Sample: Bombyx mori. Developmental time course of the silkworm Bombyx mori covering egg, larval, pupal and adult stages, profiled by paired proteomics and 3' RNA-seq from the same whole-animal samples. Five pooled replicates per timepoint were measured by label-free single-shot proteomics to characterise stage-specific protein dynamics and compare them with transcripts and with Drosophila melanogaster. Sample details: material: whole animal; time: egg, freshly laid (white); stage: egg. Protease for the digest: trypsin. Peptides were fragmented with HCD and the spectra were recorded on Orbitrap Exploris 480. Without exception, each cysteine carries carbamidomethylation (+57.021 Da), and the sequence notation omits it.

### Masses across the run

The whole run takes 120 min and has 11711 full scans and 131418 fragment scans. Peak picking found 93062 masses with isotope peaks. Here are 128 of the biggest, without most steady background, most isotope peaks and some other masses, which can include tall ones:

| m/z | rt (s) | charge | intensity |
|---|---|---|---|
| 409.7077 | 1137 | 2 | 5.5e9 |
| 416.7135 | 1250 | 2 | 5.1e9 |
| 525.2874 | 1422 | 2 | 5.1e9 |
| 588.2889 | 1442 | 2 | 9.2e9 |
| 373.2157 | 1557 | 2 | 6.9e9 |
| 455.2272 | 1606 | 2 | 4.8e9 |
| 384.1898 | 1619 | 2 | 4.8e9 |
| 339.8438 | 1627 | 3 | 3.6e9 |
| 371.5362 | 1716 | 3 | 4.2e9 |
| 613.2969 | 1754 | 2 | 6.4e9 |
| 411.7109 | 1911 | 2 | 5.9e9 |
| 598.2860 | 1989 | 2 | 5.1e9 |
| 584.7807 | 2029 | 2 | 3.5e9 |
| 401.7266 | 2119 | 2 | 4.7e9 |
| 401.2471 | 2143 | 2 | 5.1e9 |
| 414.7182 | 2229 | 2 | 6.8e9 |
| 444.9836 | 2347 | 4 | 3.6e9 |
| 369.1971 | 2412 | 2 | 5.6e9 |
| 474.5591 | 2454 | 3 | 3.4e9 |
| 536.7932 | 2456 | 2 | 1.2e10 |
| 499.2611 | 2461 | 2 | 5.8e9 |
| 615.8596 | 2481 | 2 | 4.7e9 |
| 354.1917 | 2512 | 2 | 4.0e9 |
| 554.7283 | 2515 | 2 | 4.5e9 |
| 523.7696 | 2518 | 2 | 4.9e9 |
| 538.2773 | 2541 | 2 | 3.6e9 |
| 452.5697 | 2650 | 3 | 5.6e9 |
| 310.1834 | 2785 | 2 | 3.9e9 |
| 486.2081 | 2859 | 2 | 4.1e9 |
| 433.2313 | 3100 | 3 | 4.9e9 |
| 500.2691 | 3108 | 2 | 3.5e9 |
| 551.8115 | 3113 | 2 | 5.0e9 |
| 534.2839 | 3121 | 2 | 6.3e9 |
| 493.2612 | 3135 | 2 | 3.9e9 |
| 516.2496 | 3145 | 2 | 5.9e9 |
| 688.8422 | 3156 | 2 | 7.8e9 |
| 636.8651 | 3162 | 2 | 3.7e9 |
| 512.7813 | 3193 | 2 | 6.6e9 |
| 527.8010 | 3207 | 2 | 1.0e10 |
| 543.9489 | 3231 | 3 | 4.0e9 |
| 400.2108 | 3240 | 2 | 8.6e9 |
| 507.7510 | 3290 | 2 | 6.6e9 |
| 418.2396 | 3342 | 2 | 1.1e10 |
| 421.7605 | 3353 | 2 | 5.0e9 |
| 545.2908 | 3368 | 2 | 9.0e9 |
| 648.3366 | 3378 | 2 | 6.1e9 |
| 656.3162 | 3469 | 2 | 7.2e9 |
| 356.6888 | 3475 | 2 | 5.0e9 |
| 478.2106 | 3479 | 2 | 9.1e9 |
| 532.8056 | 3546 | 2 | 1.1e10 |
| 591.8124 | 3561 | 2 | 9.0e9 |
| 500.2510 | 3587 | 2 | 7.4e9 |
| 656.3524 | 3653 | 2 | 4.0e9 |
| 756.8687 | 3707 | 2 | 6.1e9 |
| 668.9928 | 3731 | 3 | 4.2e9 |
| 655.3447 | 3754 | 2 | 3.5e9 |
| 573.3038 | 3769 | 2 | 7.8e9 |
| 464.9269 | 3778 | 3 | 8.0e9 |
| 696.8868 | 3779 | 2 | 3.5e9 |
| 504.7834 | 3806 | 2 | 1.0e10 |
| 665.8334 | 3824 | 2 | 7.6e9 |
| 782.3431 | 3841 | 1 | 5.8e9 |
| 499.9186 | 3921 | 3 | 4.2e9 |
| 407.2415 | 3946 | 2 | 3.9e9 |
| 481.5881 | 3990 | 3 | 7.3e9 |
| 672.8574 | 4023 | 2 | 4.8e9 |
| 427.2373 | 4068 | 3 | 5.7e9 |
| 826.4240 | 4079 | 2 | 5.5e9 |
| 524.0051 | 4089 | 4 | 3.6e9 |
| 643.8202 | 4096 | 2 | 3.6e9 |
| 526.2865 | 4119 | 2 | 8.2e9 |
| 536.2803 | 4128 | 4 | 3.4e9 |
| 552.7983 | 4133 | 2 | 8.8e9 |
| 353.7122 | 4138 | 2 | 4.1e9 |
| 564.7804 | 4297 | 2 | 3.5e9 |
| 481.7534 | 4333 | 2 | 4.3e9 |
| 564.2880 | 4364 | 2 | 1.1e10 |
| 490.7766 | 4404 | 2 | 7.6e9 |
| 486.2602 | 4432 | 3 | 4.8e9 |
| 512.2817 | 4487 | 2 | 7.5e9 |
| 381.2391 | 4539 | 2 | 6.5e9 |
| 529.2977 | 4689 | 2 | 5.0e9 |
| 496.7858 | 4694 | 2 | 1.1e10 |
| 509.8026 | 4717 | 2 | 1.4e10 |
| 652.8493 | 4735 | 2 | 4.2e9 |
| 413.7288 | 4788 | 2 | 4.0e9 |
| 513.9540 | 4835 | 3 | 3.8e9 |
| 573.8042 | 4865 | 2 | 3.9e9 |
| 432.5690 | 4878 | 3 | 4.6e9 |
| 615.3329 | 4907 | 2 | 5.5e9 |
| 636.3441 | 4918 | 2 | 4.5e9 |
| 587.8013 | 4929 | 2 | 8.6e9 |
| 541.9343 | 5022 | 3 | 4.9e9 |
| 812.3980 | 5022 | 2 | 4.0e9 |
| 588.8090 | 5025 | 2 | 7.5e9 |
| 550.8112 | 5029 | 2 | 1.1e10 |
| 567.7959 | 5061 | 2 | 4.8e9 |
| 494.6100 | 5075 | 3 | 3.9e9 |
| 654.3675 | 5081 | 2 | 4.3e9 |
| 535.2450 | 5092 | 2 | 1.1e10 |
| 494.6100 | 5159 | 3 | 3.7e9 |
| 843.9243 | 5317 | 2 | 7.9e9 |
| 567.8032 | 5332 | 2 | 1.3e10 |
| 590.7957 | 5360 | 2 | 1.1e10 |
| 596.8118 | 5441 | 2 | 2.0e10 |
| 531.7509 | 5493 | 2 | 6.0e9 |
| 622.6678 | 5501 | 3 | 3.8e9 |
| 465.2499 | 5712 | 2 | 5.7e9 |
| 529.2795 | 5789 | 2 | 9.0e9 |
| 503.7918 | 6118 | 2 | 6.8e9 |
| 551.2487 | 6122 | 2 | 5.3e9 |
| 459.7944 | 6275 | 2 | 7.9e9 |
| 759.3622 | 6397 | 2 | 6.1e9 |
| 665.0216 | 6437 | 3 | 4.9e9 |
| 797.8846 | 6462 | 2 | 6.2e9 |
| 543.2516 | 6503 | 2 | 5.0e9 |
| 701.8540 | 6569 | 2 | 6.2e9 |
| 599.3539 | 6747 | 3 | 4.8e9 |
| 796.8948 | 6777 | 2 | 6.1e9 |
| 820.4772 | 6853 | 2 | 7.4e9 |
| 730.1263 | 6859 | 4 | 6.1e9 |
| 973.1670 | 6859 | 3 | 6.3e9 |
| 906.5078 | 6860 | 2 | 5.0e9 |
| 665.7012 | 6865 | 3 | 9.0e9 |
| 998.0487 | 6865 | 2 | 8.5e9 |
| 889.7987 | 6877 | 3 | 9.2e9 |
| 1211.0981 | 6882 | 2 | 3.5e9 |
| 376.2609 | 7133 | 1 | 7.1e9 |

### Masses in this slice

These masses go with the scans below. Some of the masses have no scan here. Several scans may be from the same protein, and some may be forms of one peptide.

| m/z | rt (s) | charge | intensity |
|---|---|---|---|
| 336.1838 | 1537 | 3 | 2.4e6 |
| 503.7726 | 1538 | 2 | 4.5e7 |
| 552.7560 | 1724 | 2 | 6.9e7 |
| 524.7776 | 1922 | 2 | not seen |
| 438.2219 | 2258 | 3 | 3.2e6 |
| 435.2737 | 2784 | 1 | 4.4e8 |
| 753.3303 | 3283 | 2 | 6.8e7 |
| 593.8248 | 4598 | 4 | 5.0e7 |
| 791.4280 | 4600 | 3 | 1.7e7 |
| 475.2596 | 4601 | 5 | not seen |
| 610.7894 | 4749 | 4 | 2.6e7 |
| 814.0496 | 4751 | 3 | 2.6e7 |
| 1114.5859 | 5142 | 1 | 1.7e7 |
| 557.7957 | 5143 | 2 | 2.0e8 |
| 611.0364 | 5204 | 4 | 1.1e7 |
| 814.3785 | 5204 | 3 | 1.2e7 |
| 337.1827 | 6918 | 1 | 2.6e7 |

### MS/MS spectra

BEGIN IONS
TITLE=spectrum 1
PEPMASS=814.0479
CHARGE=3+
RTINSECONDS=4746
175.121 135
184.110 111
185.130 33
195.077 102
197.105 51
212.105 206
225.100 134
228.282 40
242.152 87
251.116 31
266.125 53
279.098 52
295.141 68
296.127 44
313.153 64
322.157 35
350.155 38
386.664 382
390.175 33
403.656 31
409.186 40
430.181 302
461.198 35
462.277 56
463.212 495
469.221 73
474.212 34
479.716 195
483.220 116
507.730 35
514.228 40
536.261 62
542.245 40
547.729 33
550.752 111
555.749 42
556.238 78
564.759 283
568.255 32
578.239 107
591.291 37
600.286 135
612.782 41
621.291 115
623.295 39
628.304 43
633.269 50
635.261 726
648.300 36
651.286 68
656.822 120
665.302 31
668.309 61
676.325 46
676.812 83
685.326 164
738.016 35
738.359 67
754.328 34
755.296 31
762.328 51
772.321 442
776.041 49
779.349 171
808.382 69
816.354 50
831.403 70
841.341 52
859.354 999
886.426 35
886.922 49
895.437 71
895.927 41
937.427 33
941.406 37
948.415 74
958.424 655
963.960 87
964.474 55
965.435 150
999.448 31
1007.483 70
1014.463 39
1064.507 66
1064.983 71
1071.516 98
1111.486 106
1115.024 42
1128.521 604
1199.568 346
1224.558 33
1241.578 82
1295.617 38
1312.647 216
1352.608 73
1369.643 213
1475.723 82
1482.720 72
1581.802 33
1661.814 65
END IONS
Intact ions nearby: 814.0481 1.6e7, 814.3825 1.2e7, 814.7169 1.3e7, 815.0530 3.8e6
Plausible peptides:
  NPTNSHQWYLAGIVSHGDGCAR	0.99
From: Serine protease nudel (692672, A0A8R2C6P3)
Annotation:
175.121: y1
184.110: a2
185.130: internal LA
195.077: b2-NH3
197.105: internal SH-CO
212.105: b2
225.100: internal SH
242.152: internal LAG
266.125: internal HQ
295.141: b3-H2O
296.127: b3-NH3
313.153: b3
322.157: internal WY-CO
350.155: internal WY
386.664: y7++
390.175: b7++
409.186: b4-H2O
430.181: y8++
463.212: y4
474.212: b8-H2O++
479.716: y9++
483.220: b8++
514.228: b5
536.261: y10++
555.749: b9-H2O++
556.238: b9-NH3++
564.759: y11++
578.239: y5
591.291: y12-H2O++
600.286: y12++
612.782: b10-NH3++
621.291: b10++
623.295: a6
633.269: b6-H2O
635.261: y6
648.300: b11-NH3++
651.286: b6
656.822: y13++
665.302: internal PTNSHQ
676.325: b12-H2O++
676.812: b12-NH3++
685.326: b12++
738.359: y14++
755.296: y7-NH3
762.328: b7-NH3
772.321: y7
776.041: y21+++
779.349: b7
808.382: prec-NH3+++
831.403: y15++
841.341: y8-H2O
859.354: y8
886.426: y16-H2O++
886.922: y16-NH3++
895.437: y16++
941.406: y9-NH3
948.415: b8-NH3
958.424: y9
963.960: y17++
965.435: b8
1007.483: y18++
1064.507: y19++
1071.516: y10
1111.486: y11-NH3
1115.024: y20++
1128.521: y11
1199.568: y12
1224.558: b10-NH3
1241.578: b10
1295.617: y13-NH3
1312.647: y13
1352.608: b12-NH3
1369.643: b12
1475.723: y14
1482.720: b13
1581.802: b14
1661.814: y15

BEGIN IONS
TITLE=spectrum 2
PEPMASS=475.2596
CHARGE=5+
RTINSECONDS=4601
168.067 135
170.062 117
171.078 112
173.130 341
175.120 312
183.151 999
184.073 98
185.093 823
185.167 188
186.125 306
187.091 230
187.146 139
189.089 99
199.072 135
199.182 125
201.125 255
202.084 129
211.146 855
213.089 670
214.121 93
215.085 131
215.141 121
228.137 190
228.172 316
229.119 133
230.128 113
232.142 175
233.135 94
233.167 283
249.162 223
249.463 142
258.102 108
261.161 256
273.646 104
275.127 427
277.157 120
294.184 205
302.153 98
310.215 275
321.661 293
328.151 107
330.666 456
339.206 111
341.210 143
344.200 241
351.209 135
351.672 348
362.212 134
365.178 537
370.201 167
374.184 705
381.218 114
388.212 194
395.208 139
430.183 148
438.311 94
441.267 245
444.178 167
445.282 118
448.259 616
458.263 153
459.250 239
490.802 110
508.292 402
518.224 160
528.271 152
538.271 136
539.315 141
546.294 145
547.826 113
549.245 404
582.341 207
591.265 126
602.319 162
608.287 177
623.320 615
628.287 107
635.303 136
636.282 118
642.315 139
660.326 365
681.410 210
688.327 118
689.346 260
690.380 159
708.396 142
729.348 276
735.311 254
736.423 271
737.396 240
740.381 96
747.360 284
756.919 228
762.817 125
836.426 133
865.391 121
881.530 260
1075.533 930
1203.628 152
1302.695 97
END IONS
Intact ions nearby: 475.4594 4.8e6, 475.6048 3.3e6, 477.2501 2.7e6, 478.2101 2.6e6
Plausible peptides:
  HHIASNSLPIVKPLQECPGFK	0.99
From: Serine protease nudel (692672, A0A8R2C6P3)
Annotation:
230.128: b4++
273.646: b5++
275.127: b2
277.157: y2-NH3
294.184: y2
302.153: internal PGF
310.215: internal PIV
321.661: b6-H2O++
330.666: b6++
339.206: internal PLQ
351.209: y3
365.178: b7-H2O++
370.201: b3-H2O
374.184: b7++
388.212: b3
438.311: internal PIVK
448.259: y4
459.250: b4
528.271: b5-H2O
538.271: y9++
591.265: y5-NH3
602.319: y10++
608.287: y5
642.315: b6-H2O
660.326: b6
708.396: y12++
729.348: b7-H2O
747.360: b7
756.919: y13++
865.391: y7
1075.533: y9
1203.628: y10
1302.695: y11
Likely also present: ESLNVSIVHAINK [z=3] - y4 445.282, y5 582.341, y6 681.410, y8 881.530

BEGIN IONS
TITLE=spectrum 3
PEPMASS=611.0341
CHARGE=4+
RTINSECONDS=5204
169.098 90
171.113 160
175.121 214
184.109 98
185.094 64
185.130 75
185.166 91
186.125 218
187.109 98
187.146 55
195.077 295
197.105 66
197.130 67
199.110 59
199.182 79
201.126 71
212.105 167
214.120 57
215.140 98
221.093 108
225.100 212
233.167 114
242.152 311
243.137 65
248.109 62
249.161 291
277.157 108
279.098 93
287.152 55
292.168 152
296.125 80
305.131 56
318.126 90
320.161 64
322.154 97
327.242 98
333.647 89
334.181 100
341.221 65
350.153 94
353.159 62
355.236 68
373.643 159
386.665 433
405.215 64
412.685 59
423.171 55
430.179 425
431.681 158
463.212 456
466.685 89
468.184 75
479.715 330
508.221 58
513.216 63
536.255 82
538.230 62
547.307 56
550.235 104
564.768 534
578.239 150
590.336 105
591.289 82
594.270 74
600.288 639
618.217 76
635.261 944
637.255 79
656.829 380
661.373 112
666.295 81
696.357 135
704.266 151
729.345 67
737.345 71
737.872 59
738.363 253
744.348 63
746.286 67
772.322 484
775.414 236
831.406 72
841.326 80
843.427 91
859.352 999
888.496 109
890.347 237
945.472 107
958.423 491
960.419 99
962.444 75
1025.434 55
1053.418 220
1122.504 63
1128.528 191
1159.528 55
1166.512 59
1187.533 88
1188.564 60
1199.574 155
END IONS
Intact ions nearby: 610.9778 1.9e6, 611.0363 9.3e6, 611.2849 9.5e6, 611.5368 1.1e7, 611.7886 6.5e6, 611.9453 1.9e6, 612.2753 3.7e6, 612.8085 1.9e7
Compared with scan 1, this peptide measures about 0.99 Da heavier. Recurring here: scan 1's y10++, y11, y11++, y12, y12++, y13++, y14++ and y15++.
Plausible peptides:
  NPTN[Deamidated]SHQWYLAGIVSHGDGCAR	0.70
  NPTNSHQ[Deamidated]WYLAGIVSHGDGCAR	0.15
From: Serine protease nudel (692672, A0A8R2C6P3)
Annotation, taking the likeliest candidate:
169.098: internal VS-H2O
171.113: internal GI
175.121: y1
184.109: a2
185.130: internal LA
187.109: internal VS
195.077: b2-NH3
197.105: internal SH-CO
199.110: internal PT
212.105: b2
225.100: internal SH
242.152: internal LAG
249.161: internal YL-CO
277.157: internal YL
296.125: b3-NH3
318.126: b6-NH3++
341.221: internal AGIV
350.153: internal WY
353.159: internal SHQ
355.236: internal LAGI
386.665: y7++
405.215: internal YLAG
430.179: y8++
463.212: y4
468.184: internal N[Deamidated]SHQ
479.715: y9++
536.255: y10++
538.230: internal PTN[Deamidated]SH
564.768: y11++
578.239: y5
600.288: y12++
635.261: y6
656.829: y13++
738.363: y14++
772.322: y7
831.406: y15++
859.352: y8
958.423: y9
1128.528: y11
1199.574: y12

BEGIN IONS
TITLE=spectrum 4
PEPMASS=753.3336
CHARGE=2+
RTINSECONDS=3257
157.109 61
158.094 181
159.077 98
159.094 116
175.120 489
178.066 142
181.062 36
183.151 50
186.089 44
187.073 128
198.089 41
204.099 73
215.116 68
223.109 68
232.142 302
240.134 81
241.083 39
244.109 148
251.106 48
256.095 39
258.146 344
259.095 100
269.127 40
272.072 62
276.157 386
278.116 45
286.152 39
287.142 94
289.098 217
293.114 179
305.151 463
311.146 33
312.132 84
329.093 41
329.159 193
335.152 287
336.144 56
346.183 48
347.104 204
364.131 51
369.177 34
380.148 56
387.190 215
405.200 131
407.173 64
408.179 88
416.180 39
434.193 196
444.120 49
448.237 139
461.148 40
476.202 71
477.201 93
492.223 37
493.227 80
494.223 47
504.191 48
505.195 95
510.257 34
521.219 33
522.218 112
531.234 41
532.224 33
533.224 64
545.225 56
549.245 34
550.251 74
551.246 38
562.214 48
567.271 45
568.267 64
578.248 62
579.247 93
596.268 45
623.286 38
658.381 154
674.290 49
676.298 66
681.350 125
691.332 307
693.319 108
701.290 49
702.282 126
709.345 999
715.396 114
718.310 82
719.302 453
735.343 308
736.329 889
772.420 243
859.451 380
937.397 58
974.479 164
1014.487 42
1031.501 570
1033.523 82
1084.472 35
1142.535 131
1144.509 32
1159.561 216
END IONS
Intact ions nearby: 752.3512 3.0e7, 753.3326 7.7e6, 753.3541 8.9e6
Plausible peptides:
  DACQGDSGGPLLCR	0.99
From: Serine protease nudel (692672, A0A8R2C6P3)
Annotation:
157.109: y1-H2O
158.094: y1-NH3
159.077: a2
175.120: y1
187.073: b2
329.093: b3-H2O
335.152: y2
347.104: b3
448.237: y3
461.148: internal CQGD
658.381: y5
715.396: y6
772.420: y7
859.451: y8
974.479: y9
1031.501: y10
1142.535: y11-NH3
1159.561: y11

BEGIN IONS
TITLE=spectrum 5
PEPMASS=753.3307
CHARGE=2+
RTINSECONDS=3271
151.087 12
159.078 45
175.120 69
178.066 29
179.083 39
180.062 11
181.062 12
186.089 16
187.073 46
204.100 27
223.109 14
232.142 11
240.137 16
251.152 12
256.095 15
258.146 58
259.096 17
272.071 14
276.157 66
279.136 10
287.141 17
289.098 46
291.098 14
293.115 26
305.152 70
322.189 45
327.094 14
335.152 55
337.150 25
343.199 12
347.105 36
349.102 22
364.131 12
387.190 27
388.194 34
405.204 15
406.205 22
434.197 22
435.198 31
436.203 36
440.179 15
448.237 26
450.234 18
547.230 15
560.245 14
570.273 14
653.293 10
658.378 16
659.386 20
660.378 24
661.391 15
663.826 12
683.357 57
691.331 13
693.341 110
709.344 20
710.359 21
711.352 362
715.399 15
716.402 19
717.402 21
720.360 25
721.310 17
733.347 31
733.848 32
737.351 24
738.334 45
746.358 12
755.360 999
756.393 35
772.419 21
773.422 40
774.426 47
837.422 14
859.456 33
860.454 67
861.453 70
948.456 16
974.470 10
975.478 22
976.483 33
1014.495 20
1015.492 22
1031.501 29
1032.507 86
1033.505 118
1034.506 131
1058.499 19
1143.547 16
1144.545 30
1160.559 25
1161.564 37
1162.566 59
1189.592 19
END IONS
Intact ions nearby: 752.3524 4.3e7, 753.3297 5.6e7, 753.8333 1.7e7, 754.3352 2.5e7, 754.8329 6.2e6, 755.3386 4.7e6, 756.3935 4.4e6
The same precursor as scan 4 and at about the same time. Shared peaks include that scan's y2, y3, y5, y6, y7, y8, y9 and y10.
Plausible peptides:
  DACQGDSGGPLLCR	0.90
From: Serine protease nudel (692672, A0A8R2C6P3)
Annotation:
159.078: a2
175.120: y1
187.073: b2
335.152: y2
347.105: b3
448.237: y3
658.378: y5
715.399: y6
772.419: y7
859.456: y8
974.470: y9
1031.501: y10

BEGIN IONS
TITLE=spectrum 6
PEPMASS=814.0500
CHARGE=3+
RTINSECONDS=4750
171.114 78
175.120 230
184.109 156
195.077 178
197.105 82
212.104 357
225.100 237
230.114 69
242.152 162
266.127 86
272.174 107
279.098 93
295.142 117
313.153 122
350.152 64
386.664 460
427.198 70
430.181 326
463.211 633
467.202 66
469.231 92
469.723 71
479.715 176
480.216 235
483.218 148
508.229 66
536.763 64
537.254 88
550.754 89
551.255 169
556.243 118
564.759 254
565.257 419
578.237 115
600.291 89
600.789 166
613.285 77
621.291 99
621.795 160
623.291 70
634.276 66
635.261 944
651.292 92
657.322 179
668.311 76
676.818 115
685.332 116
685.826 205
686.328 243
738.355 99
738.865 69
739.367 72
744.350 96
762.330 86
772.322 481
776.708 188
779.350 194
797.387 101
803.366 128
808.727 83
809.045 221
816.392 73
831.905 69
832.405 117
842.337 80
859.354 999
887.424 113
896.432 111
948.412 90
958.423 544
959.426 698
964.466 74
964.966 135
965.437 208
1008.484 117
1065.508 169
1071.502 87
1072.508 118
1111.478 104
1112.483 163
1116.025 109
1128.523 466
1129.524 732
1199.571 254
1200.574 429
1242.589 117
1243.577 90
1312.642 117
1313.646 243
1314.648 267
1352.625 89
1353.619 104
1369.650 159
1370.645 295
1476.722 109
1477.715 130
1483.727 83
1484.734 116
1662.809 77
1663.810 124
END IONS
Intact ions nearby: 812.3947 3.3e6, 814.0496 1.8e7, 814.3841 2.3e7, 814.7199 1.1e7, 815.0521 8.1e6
Same precursor as scan 1 and at about the same time. Recurring here: that scan's y9, y9++, y10, y11, y12, y12++, y13 and y14++.
Plausible peptides:
  NPTNSHQWYLAGIVSHGDGCAR	0.99
From: Serine protease nudel (692672, A0A8R2C6P3)
Annotation:
171.114: internal GI
175.120: y1
184.109: a2
195.077: b2-NH3
197.105: internal SH-CO
212.104: b2
225.100: internal SH
242.152: internal LAG
266.127: internal HQ
295.142: b3-H2O
313.153: b3
350.152: internal WY
386.664: y7++
427.198: b4
430.181: y8++
463.211: y4
467.202: internal NSHQ
479.715: y9++
483.218: b8++
556.243: b9-NH3++
564.759: b9++
578.237: y5
600.291: y12++
621.291: b10++
623.291: a6
635.261: y6
651.292: b6
676.818: b12-NH3++
685.332: b12++
738.355: y14++
762.330: b7-NH3
772.322: y7
779.350: b7
842.337: y8-NH3
859.354: y8
948.412: b8-NH3
958.423: y9
965.437: b8
1071.502: y10
1111.478: b9-NH3
1128.523: y11
1199.571: y12
1312.642: y13
1352.625: b12-NH3
1353.619: b12-NH3 M+1
1369.650: b12

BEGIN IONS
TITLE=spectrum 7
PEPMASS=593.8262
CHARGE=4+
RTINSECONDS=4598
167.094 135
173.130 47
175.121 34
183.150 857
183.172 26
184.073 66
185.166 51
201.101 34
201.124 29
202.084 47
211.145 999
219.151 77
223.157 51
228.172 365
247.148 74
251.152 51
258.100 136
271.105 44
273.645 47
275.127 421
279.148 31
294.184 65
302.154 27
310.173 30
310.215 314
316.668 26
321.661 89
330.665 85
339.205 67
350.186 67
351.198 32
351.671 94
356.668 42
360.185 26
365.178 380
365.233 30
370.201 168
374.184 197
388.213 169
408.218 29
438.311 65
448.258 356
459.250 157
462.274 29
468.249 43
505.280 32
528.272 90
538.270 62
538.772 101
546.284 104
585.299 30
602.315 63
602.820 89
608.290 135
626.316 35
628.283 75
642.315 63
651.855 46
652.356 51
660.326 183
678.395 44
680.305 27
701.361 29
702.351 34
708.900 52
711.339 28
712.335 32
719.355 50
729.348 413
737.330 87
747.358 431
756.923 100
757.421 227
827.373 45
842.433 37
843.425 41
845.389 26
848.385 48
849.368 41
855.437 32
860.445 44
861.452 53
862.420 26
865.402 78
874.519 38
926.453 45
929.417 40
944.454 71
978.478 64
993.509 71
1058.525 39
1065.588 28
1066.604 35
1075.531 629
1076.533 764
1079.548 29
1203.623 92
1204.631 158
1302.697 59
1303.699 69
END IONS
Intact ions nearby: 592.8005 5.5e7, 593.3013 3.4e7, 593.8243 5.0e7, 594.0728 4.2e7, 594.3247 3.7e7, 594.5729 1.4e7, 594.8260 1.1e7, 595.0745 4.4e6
The same neutral mass as scan 2, in a different charge state and at about the same time. The peaks in common include that scan's y5, y7, y9, y9++, y10, y10++, y11 and y13++.
Plausible peptides:
  HHIASNSLPIVKPLQECPGFK	0.90
From: Serine protease nudel (692672, A0A8R2C6P3)
Annotation:
173.130: internal SL-CO
183.150: internal LP-CO
184.073: internal SN-H2O
201.124: internal SL
202.084: internal SN
211.145: internal LP
223.157: internal HI-CO
228.172: internal VK
251.152: internal HI
273.645: b5++
275.127: b2
294.184: y2
302.154: internal PGF
310.215: internal PIV
321.661: b6-H2O++
330.665: b6++
339.205: internal PLQ
365.178: b7-H2O++
370.201: b3-H2O
374.184: b7++
388.213: b3
438.311: internal PIVK
448.258: y4
459.250: b4
468.249: internal PLQE
528.272: b5-H2O
538.270: y9++
546.284: b5
602.315: y10++
602.820: y10++ M+1
608.290: y5
628.283: internal PLQEC
642.315: b6-H2O
651.855: y11++
652.356: y11++ M+1
660.326: b6
729.348: b7-H2O
737.330: y6
747.358: b7
756.923: y13++
842.433: b8-H2O
860.445: b8
865.402: y7
978.478: y8
1075.531: y9
1076.533: y9 M+1
1203.623: y10
1302.697: y11
1303.699: y11 M+1

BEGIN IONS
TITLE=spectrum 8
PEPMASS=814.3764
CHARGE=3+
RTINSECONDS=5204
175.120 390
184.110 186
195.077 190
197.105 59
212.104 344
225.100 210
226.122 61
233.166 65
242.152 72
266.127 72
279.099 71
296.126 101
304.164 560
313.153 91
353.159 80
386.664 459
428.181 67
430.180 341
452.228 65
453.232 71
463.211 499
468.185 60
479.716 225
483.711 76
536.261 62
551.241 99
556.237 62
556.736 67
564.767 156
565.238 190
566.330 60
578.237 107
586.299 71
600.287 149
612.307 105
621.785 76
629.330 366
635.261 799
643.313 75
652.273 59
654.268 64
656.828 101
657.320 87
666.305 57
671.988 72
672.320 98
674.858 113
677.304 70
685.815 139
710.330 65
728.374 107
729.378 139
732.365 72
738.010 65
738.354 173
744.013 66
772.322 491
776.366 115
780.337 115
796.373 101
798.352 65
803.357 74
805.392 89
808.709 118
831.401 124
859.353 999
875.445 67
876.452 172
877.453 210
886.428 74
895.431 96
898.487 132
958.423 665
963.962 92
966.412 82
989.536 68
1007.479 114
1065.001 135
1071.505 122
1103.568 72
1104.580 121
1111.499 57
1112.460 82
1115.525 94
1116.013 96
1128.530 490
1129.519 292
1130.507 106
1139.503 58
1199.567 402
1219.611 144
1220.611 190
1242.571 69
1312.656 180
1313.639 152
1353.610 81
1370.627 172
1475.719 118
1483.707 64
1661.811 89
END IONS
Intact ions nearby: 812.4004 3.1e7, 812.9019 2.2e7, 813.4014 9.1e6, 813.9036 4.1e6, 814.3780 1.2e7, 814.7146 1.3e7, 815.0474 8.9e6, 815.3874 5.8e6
Compared with scan 6, this peptide measures about 0.98 Da heavier. The peaks in common include scan 6's y8++, y9, y9++, y10, y11, y12, y12++ and y13. Shifted by that mass, divided by the ion's charge: scan 6's b4 to 428.181, b6 to 652.273, b7 to 780.337, b8 to 966.412, b8++ to 483.711.
Plausible peptides:
  NPTN[Deamidated]SHQWYLAGIVSHGDGCAR	0.99
From: Serine protease nudel (692672, A0A8R2C6P3)
Annotation:
175.120: y1
184.110: a2
195.077: b2-NH3
197.105: internal SH-CO
212.104: b2
225.100: internal SH
242.152: internal LAG
266.127: internal HQ
296.126: b3-NH3
313.153: b3
353.159: internal SHQ
386.664: y7++
428.181: b4
430.180: y8++
463.211: y4
468.185: internal N[Deamidated]SHQ
479.716: y9++
483.711: b8++
536.261: y10++
556.237: b9-H2O++
556.736: b9-H2O++ M+1
564.767: y11++
565.238: b9++
578.237: y5
600.287: y12++
621.785: b10++
635.261: y6
652.273: b6
656.828: y13++
677.304: b12-NH3++
685.815: b12++
710.330: y19+++
744.013: y20+++
772.322: y7
776.366: y21+++
780.337: b7
808.709: prec-NH3+++
831.401: y15++
859.353: y8
886.428: y16-H2O++
895.431: y16++
958.423: y9
963.962: y17++
966.412: b8
1007.479: y18++
1065.001: y19++
1071.505: y10
1111.499: y11-NH3
1112.460: b9-NH3
1115.525: y20++
1128.530: y11
1199.567: y12
1242.571: b10
1312.656: y13
1370.627: b12
1475.719: y14
1483.707: b13
1661.811: y15

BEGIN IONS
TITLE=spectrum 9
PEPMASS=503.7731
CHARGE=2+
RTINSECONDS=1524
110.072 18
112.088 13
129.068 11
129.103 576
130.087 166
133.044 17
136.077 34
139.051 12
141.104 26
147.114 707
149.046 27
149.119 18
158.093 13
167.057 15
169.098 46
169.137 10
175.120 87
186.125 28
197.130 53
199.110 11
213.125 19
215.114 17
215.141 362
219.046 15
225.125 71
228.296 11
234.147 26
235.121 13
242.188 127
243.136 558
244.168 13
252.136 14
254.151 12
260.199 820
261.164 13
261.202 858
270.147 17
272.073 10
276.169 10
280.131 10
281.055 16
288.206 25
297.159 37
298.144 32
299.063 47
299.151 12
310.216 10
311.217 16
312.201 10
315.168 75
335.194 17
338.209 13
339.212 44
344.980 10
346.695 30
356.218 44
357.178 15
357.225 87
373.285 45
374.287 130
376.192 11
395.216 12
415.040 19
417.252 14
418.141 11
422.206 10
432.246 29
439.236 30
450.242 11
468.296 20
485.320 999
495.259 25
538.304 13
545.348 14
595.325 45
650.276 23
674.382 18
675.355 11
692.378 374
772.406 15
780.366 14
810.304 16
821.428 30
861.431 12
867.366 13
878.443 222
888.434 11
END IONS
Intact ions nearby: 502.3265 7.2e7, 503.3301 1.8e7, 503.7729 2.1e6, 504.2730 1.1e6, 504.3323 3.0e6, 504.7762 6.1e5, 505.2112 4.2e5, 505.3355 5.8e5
Plausible peptides:
  KGEPGVYTR	0.99
From: Serine protease nudel (692672, A0A8R2C6P3)
Annotation:
112.088: imm(R-NH3)
136.077: imm(Y)
158.093: y1-NH3
169.098: b2-NH3
175.120: y1
186.125: b2
276.169: y2
297.159: b3-H2O
298.144: b3-NH3
315.168: b3
346.695: y6++
422.206: y3-NH3
439.236: y3
495.259: prec-NH3++
538.304: y4
595.325: y5
675.355: y6-NH3
692.378: y6
821.428: y7
878.443: y8

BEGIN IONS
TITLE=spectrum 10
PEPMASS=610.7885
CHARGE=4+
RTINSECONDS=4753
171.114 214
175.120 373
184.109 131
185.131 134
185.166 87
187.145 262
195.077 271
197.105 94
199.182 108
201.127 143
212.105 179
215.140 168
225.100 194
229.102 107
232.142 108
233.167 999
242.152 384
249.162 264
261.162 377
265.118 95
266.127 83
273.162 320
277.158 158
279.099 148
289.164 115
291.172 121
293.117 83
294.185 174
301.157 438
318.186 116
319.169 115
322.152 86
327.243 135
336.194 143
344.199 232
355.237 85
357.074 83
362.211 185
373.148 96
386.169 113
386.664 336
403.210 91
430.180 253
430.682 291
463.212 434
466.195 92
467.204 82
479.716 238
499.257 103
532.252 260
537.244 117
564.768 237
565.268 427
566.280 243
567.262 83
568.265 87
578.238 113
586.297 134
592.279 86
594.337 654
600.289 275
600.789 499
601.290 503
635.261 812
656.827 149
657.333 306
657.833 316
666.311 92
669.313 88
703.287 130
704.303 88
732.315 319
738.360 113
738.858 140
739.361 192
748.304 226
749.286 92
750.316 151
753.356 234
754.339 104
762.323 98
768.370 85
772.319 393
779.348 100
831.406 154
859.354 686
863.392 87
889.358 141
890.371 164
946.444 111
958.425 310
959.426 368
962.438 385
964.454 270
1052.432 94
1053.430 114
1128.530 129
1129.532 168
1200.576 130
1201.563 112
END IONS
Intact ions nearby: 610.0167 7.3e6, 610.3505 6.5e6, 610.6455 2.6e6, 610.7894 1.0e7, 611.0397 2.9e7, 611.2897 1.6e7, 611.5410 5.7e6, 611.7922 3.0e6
The same neutral mass as scan 1, in a different charge state and at about the same time. Shared peaks include scan 1's y9, y9++, y11, y11++, y12++, y13++, y14++ and y15++.
Plausible peptides:
  NPTNSHQWYLAGIVSHGDGCAR	0.99
From: Serine protease nudel (692672, A0A8R2C6P3)
Annotation:
175.120: y1
184.109: a2
195.077: b2-NH3
212.105: b2
242.152: internal LAG
355.237: internal LAGI
386.664: y7++
430.180: y8++
463.212: y4
467.204: internal NSHQ
479.716: y9++
537.244: internal PTNSH
564.768: y11++
578.238: y5
600.289: y12++
635.261: y6
656.827: y13++
738.360: y14++
738.858: y14++ M+1
739.361: y14++ M+2
762.323: b7-NH3
772.319: y7
779.348: b7
831.406: y15++
859.354: y8
958.425: y9
959.426: y9 M+1
1128.530: y11
1129.532: y11 M+1

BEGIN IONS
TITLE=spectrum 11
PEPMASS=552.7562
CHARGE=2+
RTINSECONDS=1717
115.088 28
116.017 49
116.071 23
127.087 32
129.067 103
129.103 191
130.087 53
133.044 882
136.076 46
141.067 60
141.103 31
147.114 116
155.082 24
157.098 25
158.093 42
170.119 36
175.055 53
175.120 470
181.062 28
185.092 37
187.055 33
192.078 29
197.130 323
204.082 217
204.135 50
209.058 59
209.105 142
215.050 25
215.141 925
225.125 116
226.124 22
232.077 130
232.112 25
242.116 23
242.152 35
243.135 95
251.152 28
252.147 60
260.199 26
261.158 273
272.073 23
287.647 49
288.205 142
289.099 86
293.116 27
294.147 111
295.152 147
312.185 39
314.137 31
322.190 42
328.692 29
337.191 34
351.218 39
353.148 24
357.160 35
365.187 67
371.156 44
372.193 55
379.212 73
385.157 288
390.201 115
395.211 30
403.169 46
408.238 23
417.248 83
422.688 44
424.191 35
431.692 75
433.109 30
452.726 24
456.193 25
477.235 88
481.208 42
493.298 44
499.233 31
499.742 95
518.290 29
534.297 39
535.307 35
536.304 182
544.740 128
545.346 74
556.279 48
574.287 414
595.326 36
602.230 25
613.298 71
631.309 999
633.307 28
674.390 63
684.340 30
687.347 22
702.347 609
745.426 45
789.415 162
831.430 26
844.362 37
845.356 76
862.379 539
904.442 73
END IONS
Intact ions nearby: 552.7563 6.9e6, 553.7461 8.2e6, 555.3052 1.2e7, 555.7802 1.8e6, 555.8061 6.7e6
Plausible peptides:
  EICAGPSEGGK	0.99
From: Serine protease nudel (692672, A0A8R2C6P3)
Annotation:
127.087: internal GP-CO
129.067: internal AG
129.103: y1-H2O
130.087: y1-NH3
133.044: imm(C(cam))
147.114: y1
155.082: internal GP
157.098: internal PS-CO
185.092: internal PS
204.082: internal CA-CO
204.135: y2
215.141: a2
225.125: b2-H2O
232.077: internal CA
242.116: internal GPS
243.135: b2
261.158: y3
287.647: y6++
289.099: internal CAG
314.137: internal PSE
371.156: internal GPSE
372.193: y4-H2O
385.157: b3-H2O
390.201: y4
403.169: b3
422.688: y9-H2O++
431.692: y9++
456.193: b4-H2O
477.235: y5
556.279: y6-H2O
574.287: y6
613.298: y7-H2O
631.309: y7
684.340: y8-H2O
702.347: y8
844.362: b8
845.356: y9-NH3
862.379: y9

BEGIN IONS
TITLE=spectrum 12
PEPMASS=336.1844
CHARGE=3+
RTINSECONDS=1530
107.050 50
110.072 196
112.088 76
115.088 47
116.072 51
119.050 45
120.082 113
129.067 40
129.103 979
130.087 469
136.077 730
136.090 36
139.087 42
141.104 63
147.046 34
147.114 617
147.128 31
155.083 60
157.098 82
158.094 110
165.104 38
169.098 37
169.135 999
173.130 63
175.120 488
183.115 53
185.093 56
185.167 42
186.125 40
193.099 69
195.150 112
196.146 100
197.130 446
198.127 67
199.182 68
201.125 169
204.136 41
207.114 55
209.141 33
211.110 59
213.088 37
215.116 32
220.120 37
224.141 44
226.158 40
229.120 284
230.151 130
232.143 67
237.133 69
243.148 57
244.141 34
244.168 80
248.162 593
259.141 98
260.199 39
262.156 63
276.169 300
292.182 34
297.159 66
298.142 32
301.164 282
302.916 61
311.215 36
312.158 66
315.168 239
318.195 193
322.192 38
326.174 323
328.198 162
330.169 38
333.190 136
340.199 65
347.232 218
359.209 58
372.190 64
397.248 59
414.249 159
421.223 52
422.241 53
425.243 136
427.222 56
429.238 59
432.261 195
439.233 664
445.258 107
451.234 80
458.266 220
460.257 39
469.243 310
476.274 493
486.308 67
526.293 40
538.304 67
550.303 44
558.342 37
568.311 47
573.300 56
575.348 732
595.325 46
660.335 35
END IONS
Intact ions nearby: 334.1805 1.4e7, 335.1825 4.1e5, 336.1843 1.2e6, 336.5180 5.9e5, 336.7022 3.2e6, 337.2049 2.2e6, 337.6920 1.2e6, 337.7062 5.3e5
Same neutral mass as scan 9, at another charge and at about the same time. The peaks in common include scan 9's b2, b3, y1, y2, y3, y4 and y5.
Plausible peptides:
  KGEPGVYTR	0.99
From: Serine protease nudel (692672, A0A8R2C6P3)
Annotation:
112.088: imm(R-NH3)
136.077: imm(Y)
158.094: y1-NH3
169.098: b2-NH3
175.120: y1
186.125: b2
220.120: y3++
259.141: y2-NH3
276.169: y2
297.159: b3-H2O
298.142: b3-NH3
315.168: b3
421.223: y3-H2O
439.233: y3
451.234: b5-H2O
469.243: b5
538.304: y4
550.303: b6-H2O
568.311: b6
595.325: y5

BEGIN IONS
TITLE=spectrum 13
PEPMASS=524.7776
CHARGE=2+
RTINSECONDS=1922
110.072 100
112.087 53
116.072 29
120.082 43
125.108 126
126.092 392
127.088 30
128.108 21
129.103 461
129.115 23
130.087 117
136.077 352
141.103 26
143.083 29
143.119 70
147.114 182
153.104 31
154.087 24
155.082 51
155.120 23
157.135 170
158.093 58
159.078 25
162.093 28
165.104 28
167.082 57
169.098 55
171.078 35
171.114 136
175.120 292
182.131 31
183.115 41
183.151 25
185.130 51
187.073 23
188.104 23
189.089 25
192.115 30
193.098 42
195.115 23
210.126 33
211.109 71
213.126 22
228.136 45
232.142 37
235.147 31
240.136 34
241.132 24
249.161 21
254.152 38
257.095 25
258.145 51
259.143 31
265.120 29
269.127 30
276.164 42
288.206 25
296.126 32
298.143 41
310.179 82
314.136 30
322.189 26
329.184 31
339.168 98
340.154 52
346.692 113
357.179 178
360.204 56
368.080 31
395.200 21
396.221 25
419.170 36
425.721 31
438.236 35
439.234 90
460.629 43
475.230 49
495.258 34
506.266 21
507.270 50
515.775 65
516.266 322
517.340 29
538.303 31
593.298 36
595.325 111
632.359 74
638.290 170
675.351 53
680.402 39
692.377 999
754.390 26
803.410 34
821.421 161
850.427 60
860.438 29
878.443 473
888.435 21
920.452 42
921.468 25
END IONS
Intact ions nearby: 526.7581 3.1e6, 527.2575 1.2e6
Compared with scan 9, this peptide measures about 42.01 Da heavier. The peaks in common include that scan's y1, y3, y4, y5, y6, y6++, y7 and y8. Moved by the same mass: that scan's b2 to 228.136, b3 to 357.179.
Plausible peptides:
  [Acetyl]-KGEPGVYTR	0.90
From: Serine protease nudel (692672, A0A8R2C6P3)
Annotation:
112.087: imm(R-NH3)
127.088: internal PG-CO
129.115: imm(R)
136.077: imm(Y)
143.119: a1
155.082: internal PG
158.093: y1-NH3
159.078: internal GE-CO
171.114: b1
175.120: y1
187.073: internal GE
210.126: b2-H2O
211.109: b2-NH3
228.136: b2
254.152: internal PGV
259.143: y2-NH3
265.120: internal YT
329.184: a3
339.168: b3-H2O
340.154: b3-NH3
346.692: y6++
357.179: b3
439.234: y3
515.775: prec-H2O++
516.266: prec-NH3++
538.303: y4
593.298: b6-NH3
595.325: y5
675.351: y6-NH3
692.377: y6
803.410: y7-H2O
821.421: y7
860.438: y8-H2O
878.443: y8

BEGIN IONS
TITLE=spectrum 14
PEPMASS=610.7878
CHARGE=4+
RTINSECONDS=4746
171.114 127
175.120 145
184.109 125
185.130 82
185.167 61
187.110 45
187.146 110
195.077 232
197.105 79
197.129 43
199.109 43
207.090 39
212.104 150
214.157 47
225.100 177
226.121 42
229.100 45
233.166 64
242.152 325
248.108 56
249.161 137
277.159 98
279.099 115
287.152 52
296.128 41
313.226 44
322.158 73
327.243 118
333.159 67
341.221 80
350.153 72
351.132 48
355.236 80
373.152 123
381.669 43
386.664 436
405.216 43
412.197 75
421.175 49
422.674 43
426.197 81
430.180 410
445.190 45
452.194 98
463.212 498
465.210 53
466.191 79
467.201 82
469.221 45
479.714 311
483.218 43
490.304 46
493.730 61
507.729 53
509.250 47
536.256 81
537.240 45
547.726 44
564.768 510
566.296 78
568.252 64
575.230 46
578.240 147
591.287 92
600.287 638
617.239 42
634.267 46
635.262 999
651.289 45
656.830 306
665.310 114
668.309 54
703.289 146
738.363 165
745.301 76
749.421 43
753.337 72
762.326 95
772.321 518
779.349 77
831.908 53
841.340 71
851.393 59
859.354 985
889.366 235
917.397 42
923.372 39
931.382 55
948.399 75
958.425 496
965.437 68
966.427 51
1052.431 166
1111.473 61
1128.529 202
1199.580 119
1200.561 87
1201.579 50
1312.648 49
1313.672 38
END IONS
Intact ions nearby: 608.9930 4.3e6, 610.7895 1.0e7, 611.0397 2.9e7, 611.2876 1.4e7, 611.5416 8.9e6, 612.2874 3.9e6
Same neutral mass as scan 1, at another charge and at about the same time. Shared peaks include that scan's y9++, y10++, y11, y11++, y12++, y13, y13++ and y14++.
Plausible peptides:
  NPTNSHQWYLAGIVSHGDGCAR	0.99
From: Serine protease nudel (692672, A0A8R2C6P3)
Annotation:
171.114: internal GI
175.120: y1
184.109: a2
185.130: internal LA
187.110: internal VS
195.077: b2-NH3
197.105: internal SH-CO
199.109: internal PT
207.090: internal SH-H2O
212.104: b2
225.100: internal SH
242.152: internal LAG
249.161: internal YL-CO
277.159: internal YL
296.128: b3-NH3
322.158: internal WY-CO
341.221: internal AGIV
350.153: internal WY
355.236: internal LAGI
381.669: b7-NH3++
386.664: y7++
405.216: internal YLAG
421.175: y8-H2O++
430.180: y8++
463.212: y4
467.201: internal NSHQ
479.714: y9++
483.218: b8++
536.256: y10++
564.768: y11++
578.240: y5
591.287: y12-H2O++
600.287: y12++
634.267: b6-NH3
635.262: y6
651.289: b6
656.830: y13++
665.310: internal PTNSHQ
738.363: y14++
762.326: b7-NH3
772.321: y7
779.349: b7
841.340: y8-H2O
859.354: y8
948.399: b8-NH3
958.425: y9
965.437: b8
1111.473: b9-NH3
1128.529: y11
1312.648: y13

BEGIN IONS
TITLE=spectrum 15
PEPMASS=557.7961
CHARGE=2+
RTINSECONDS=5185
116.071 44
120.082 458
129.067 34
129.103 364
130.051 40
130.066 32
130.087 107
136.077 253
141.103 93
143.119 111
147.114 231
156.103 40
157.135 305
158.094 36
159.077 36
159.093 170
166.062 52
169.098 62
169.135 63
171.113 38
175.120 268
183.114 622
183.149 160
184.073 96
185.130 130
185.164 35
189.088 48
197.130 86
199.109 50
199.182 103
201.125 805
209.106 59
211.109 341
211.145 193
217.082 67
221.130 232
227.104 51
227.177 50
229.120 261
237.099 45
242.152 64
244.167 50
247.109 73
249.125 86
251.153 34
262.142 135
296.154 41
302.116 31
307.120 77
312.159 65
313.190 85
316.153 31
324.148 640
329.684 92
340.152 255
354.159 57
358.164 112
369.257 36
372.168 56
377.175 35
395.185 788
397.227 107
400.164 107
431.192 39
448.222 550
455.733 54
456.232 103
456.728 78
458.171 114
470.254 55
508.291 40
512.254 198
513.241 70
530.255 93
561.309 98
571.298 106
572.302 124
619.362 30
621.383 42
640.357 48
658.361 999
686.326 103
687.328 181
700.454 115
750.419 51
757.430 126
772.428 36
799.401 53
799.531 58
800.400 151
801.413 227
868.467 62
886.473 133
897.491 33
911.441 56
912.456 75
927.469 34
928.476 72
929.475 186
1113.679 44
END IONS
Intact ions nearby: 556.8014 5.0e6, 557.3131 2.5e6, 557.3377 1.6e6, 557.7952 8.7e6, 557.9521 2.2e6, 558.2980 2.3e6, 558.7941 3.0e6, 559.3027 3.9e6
Plausible peptides:
  EVEVPIWDK	0.99
From: Serine protease nudel (692672, A0A8R2C6P3)
Annotation:
129.103: y1-H2O
130.087: y1-NH3
147.114: y1
159.093: imm(W)
201.125: a2
211.109: b2-H2O
229.120: b2
262.142: y2
329.684: y5++
340.152: b3-H2O
358.164: b3
397.227: internal PIW
431.192: y3-NH3
448.222: y3
512.254: internal PIWD
561.309: y4
658.361: y5
757.430: y6
868.467: y7-H2O
886.473: y7

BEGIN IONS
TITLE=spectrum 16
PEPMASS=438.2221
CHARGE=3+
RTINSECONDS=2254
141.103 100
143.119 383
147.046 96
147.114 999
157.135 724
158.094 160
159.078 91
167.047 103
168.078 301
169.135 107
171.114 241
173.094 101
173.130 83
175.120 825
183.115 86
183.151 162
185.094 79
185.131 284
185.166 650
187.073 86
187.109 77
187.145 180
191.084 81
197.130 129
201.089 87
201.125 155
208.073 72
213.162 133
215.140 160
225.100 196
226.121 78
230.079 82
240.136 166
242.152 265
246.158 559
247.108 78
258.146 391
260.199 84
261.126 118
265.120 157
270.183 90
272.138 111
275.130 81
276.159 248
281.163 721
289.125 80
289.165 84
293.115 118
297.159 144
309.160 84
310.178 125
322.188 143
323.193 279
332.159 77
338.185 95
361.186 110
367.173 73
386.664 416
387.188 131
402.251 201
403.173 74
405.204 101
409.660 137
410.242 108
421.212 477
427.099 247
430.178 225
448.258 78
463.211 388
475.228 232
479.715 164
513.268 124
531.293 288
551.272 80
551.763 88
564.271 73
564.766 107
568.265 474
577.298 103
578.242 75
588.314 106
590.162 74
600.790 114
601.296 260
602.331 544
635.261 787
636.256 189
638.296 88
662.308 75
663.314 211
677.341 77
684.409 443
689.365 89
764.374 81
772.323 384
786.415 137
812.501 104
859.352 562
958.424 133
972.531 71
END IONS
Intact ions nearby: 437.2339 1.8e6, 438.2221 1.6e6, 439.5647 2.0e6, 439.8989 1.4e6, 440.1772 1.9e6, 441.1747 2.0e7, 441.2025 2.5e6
Relative to scan 1, this peptide measures about 1127.48 Da lighter. The peaks in common include scan 1's y6, y7, y7++, y8, y8++, y9, y9++ and y11++.
Plausible peptides:
  LAGIVSHGDGCAR	0.99
From: Serine protease nudel (692672, A0A8R2C6P3)
Annotation:
157.135: a2
158.094: y1-NH3
175.120: y1
185.131: b2
230.079: internal GDG
242.152: b3
246.158: y2
270.183: internal GIV
386.664: y7++
430.178: y8++
463.211: y4
479.715: y9++
564.766: y11++
578.242: y5
635.261: y6
772.323: y7
859.352: y8
958.424: y9

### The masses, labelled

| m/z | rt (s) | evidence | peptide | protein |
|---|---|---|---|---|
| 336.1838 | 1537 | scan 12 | KGEPGVYTR | Serine protease nudel (A0A8R2C6P3) |
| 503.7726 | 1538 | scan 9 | KGEPGVYTR | Serine protease nudel (A0A8R2C6P3) |
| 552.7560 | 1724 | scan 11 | EICAGPSEGGK | Serine protease nudel (A0A8R2C6P3) |
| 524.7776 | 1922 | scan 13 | [Acetyl]-KGEPGVYTR | Serine protease nudel (A0A8R2C6P3) |
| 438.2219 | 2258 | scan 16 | LAGIVSHGDGCAR | Serine protease nudel (A0A8R2C6P3) |
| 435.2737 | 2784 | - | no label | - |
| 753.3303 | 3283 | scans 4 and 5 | DACQGDSGGPLLCR | Serine protease nudel (A0A8R2C6P3) |
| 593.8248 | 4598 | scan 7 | HHIASNSLPIVKPLQECPGFK | Serine protease nudel (A0A8R2C6P3) |
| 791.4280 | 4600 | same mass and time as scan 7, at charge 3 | HHIASNSLPIVKPLQECPGFK | Serine protease nudel (A0A8R2C6P3) |
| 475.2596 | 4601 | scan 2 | HHIASNSLPIVKPLQECPGFK | Serine protease nudel (A0A8R2C6P3) |
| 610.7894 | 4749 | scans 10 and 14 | NPTNSHQWYLAGIVSHGDGCAR | Serine protease nudel (A0A8R2C6P3) |
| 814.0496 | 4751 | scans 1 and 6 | NPTNSHQWYLAGIVSHGDGCAR | Serine protease nudel (A0A8R2C6P3) |
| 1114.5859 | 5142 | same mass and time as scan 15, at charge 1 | EVEVPIWDK | Serine protease nudel (A0A8R2C6P3) |
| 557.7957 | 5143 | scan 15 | EVEVPIWDK | Serine protease nudel (A0A8R2C6P3) |
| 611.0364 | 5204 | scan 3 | NPTN[Deamidated]SHQWYLAGIVSHGDGCAR (site uncertain) | Serine protease nudel (A0A8R2C6P3) |
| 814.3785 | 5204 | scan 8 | NPTN[Deamidated]SHQWYLAGIVSHGDGCAR | Serine protease nudel (A0A8R2C6P3) |
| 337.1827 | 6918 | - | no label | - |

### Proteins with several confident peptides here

- Scans 1, 2, 3, 4, 5, 6, 7, 8, 9, 10, 11, 12, 13, 14, 15 and 16: 7 peptides of Serine protease nudel (692672, A0A8R2C6P3). These scans cover residues 784-792, 803-858 and 868-888 of its 2014 residues.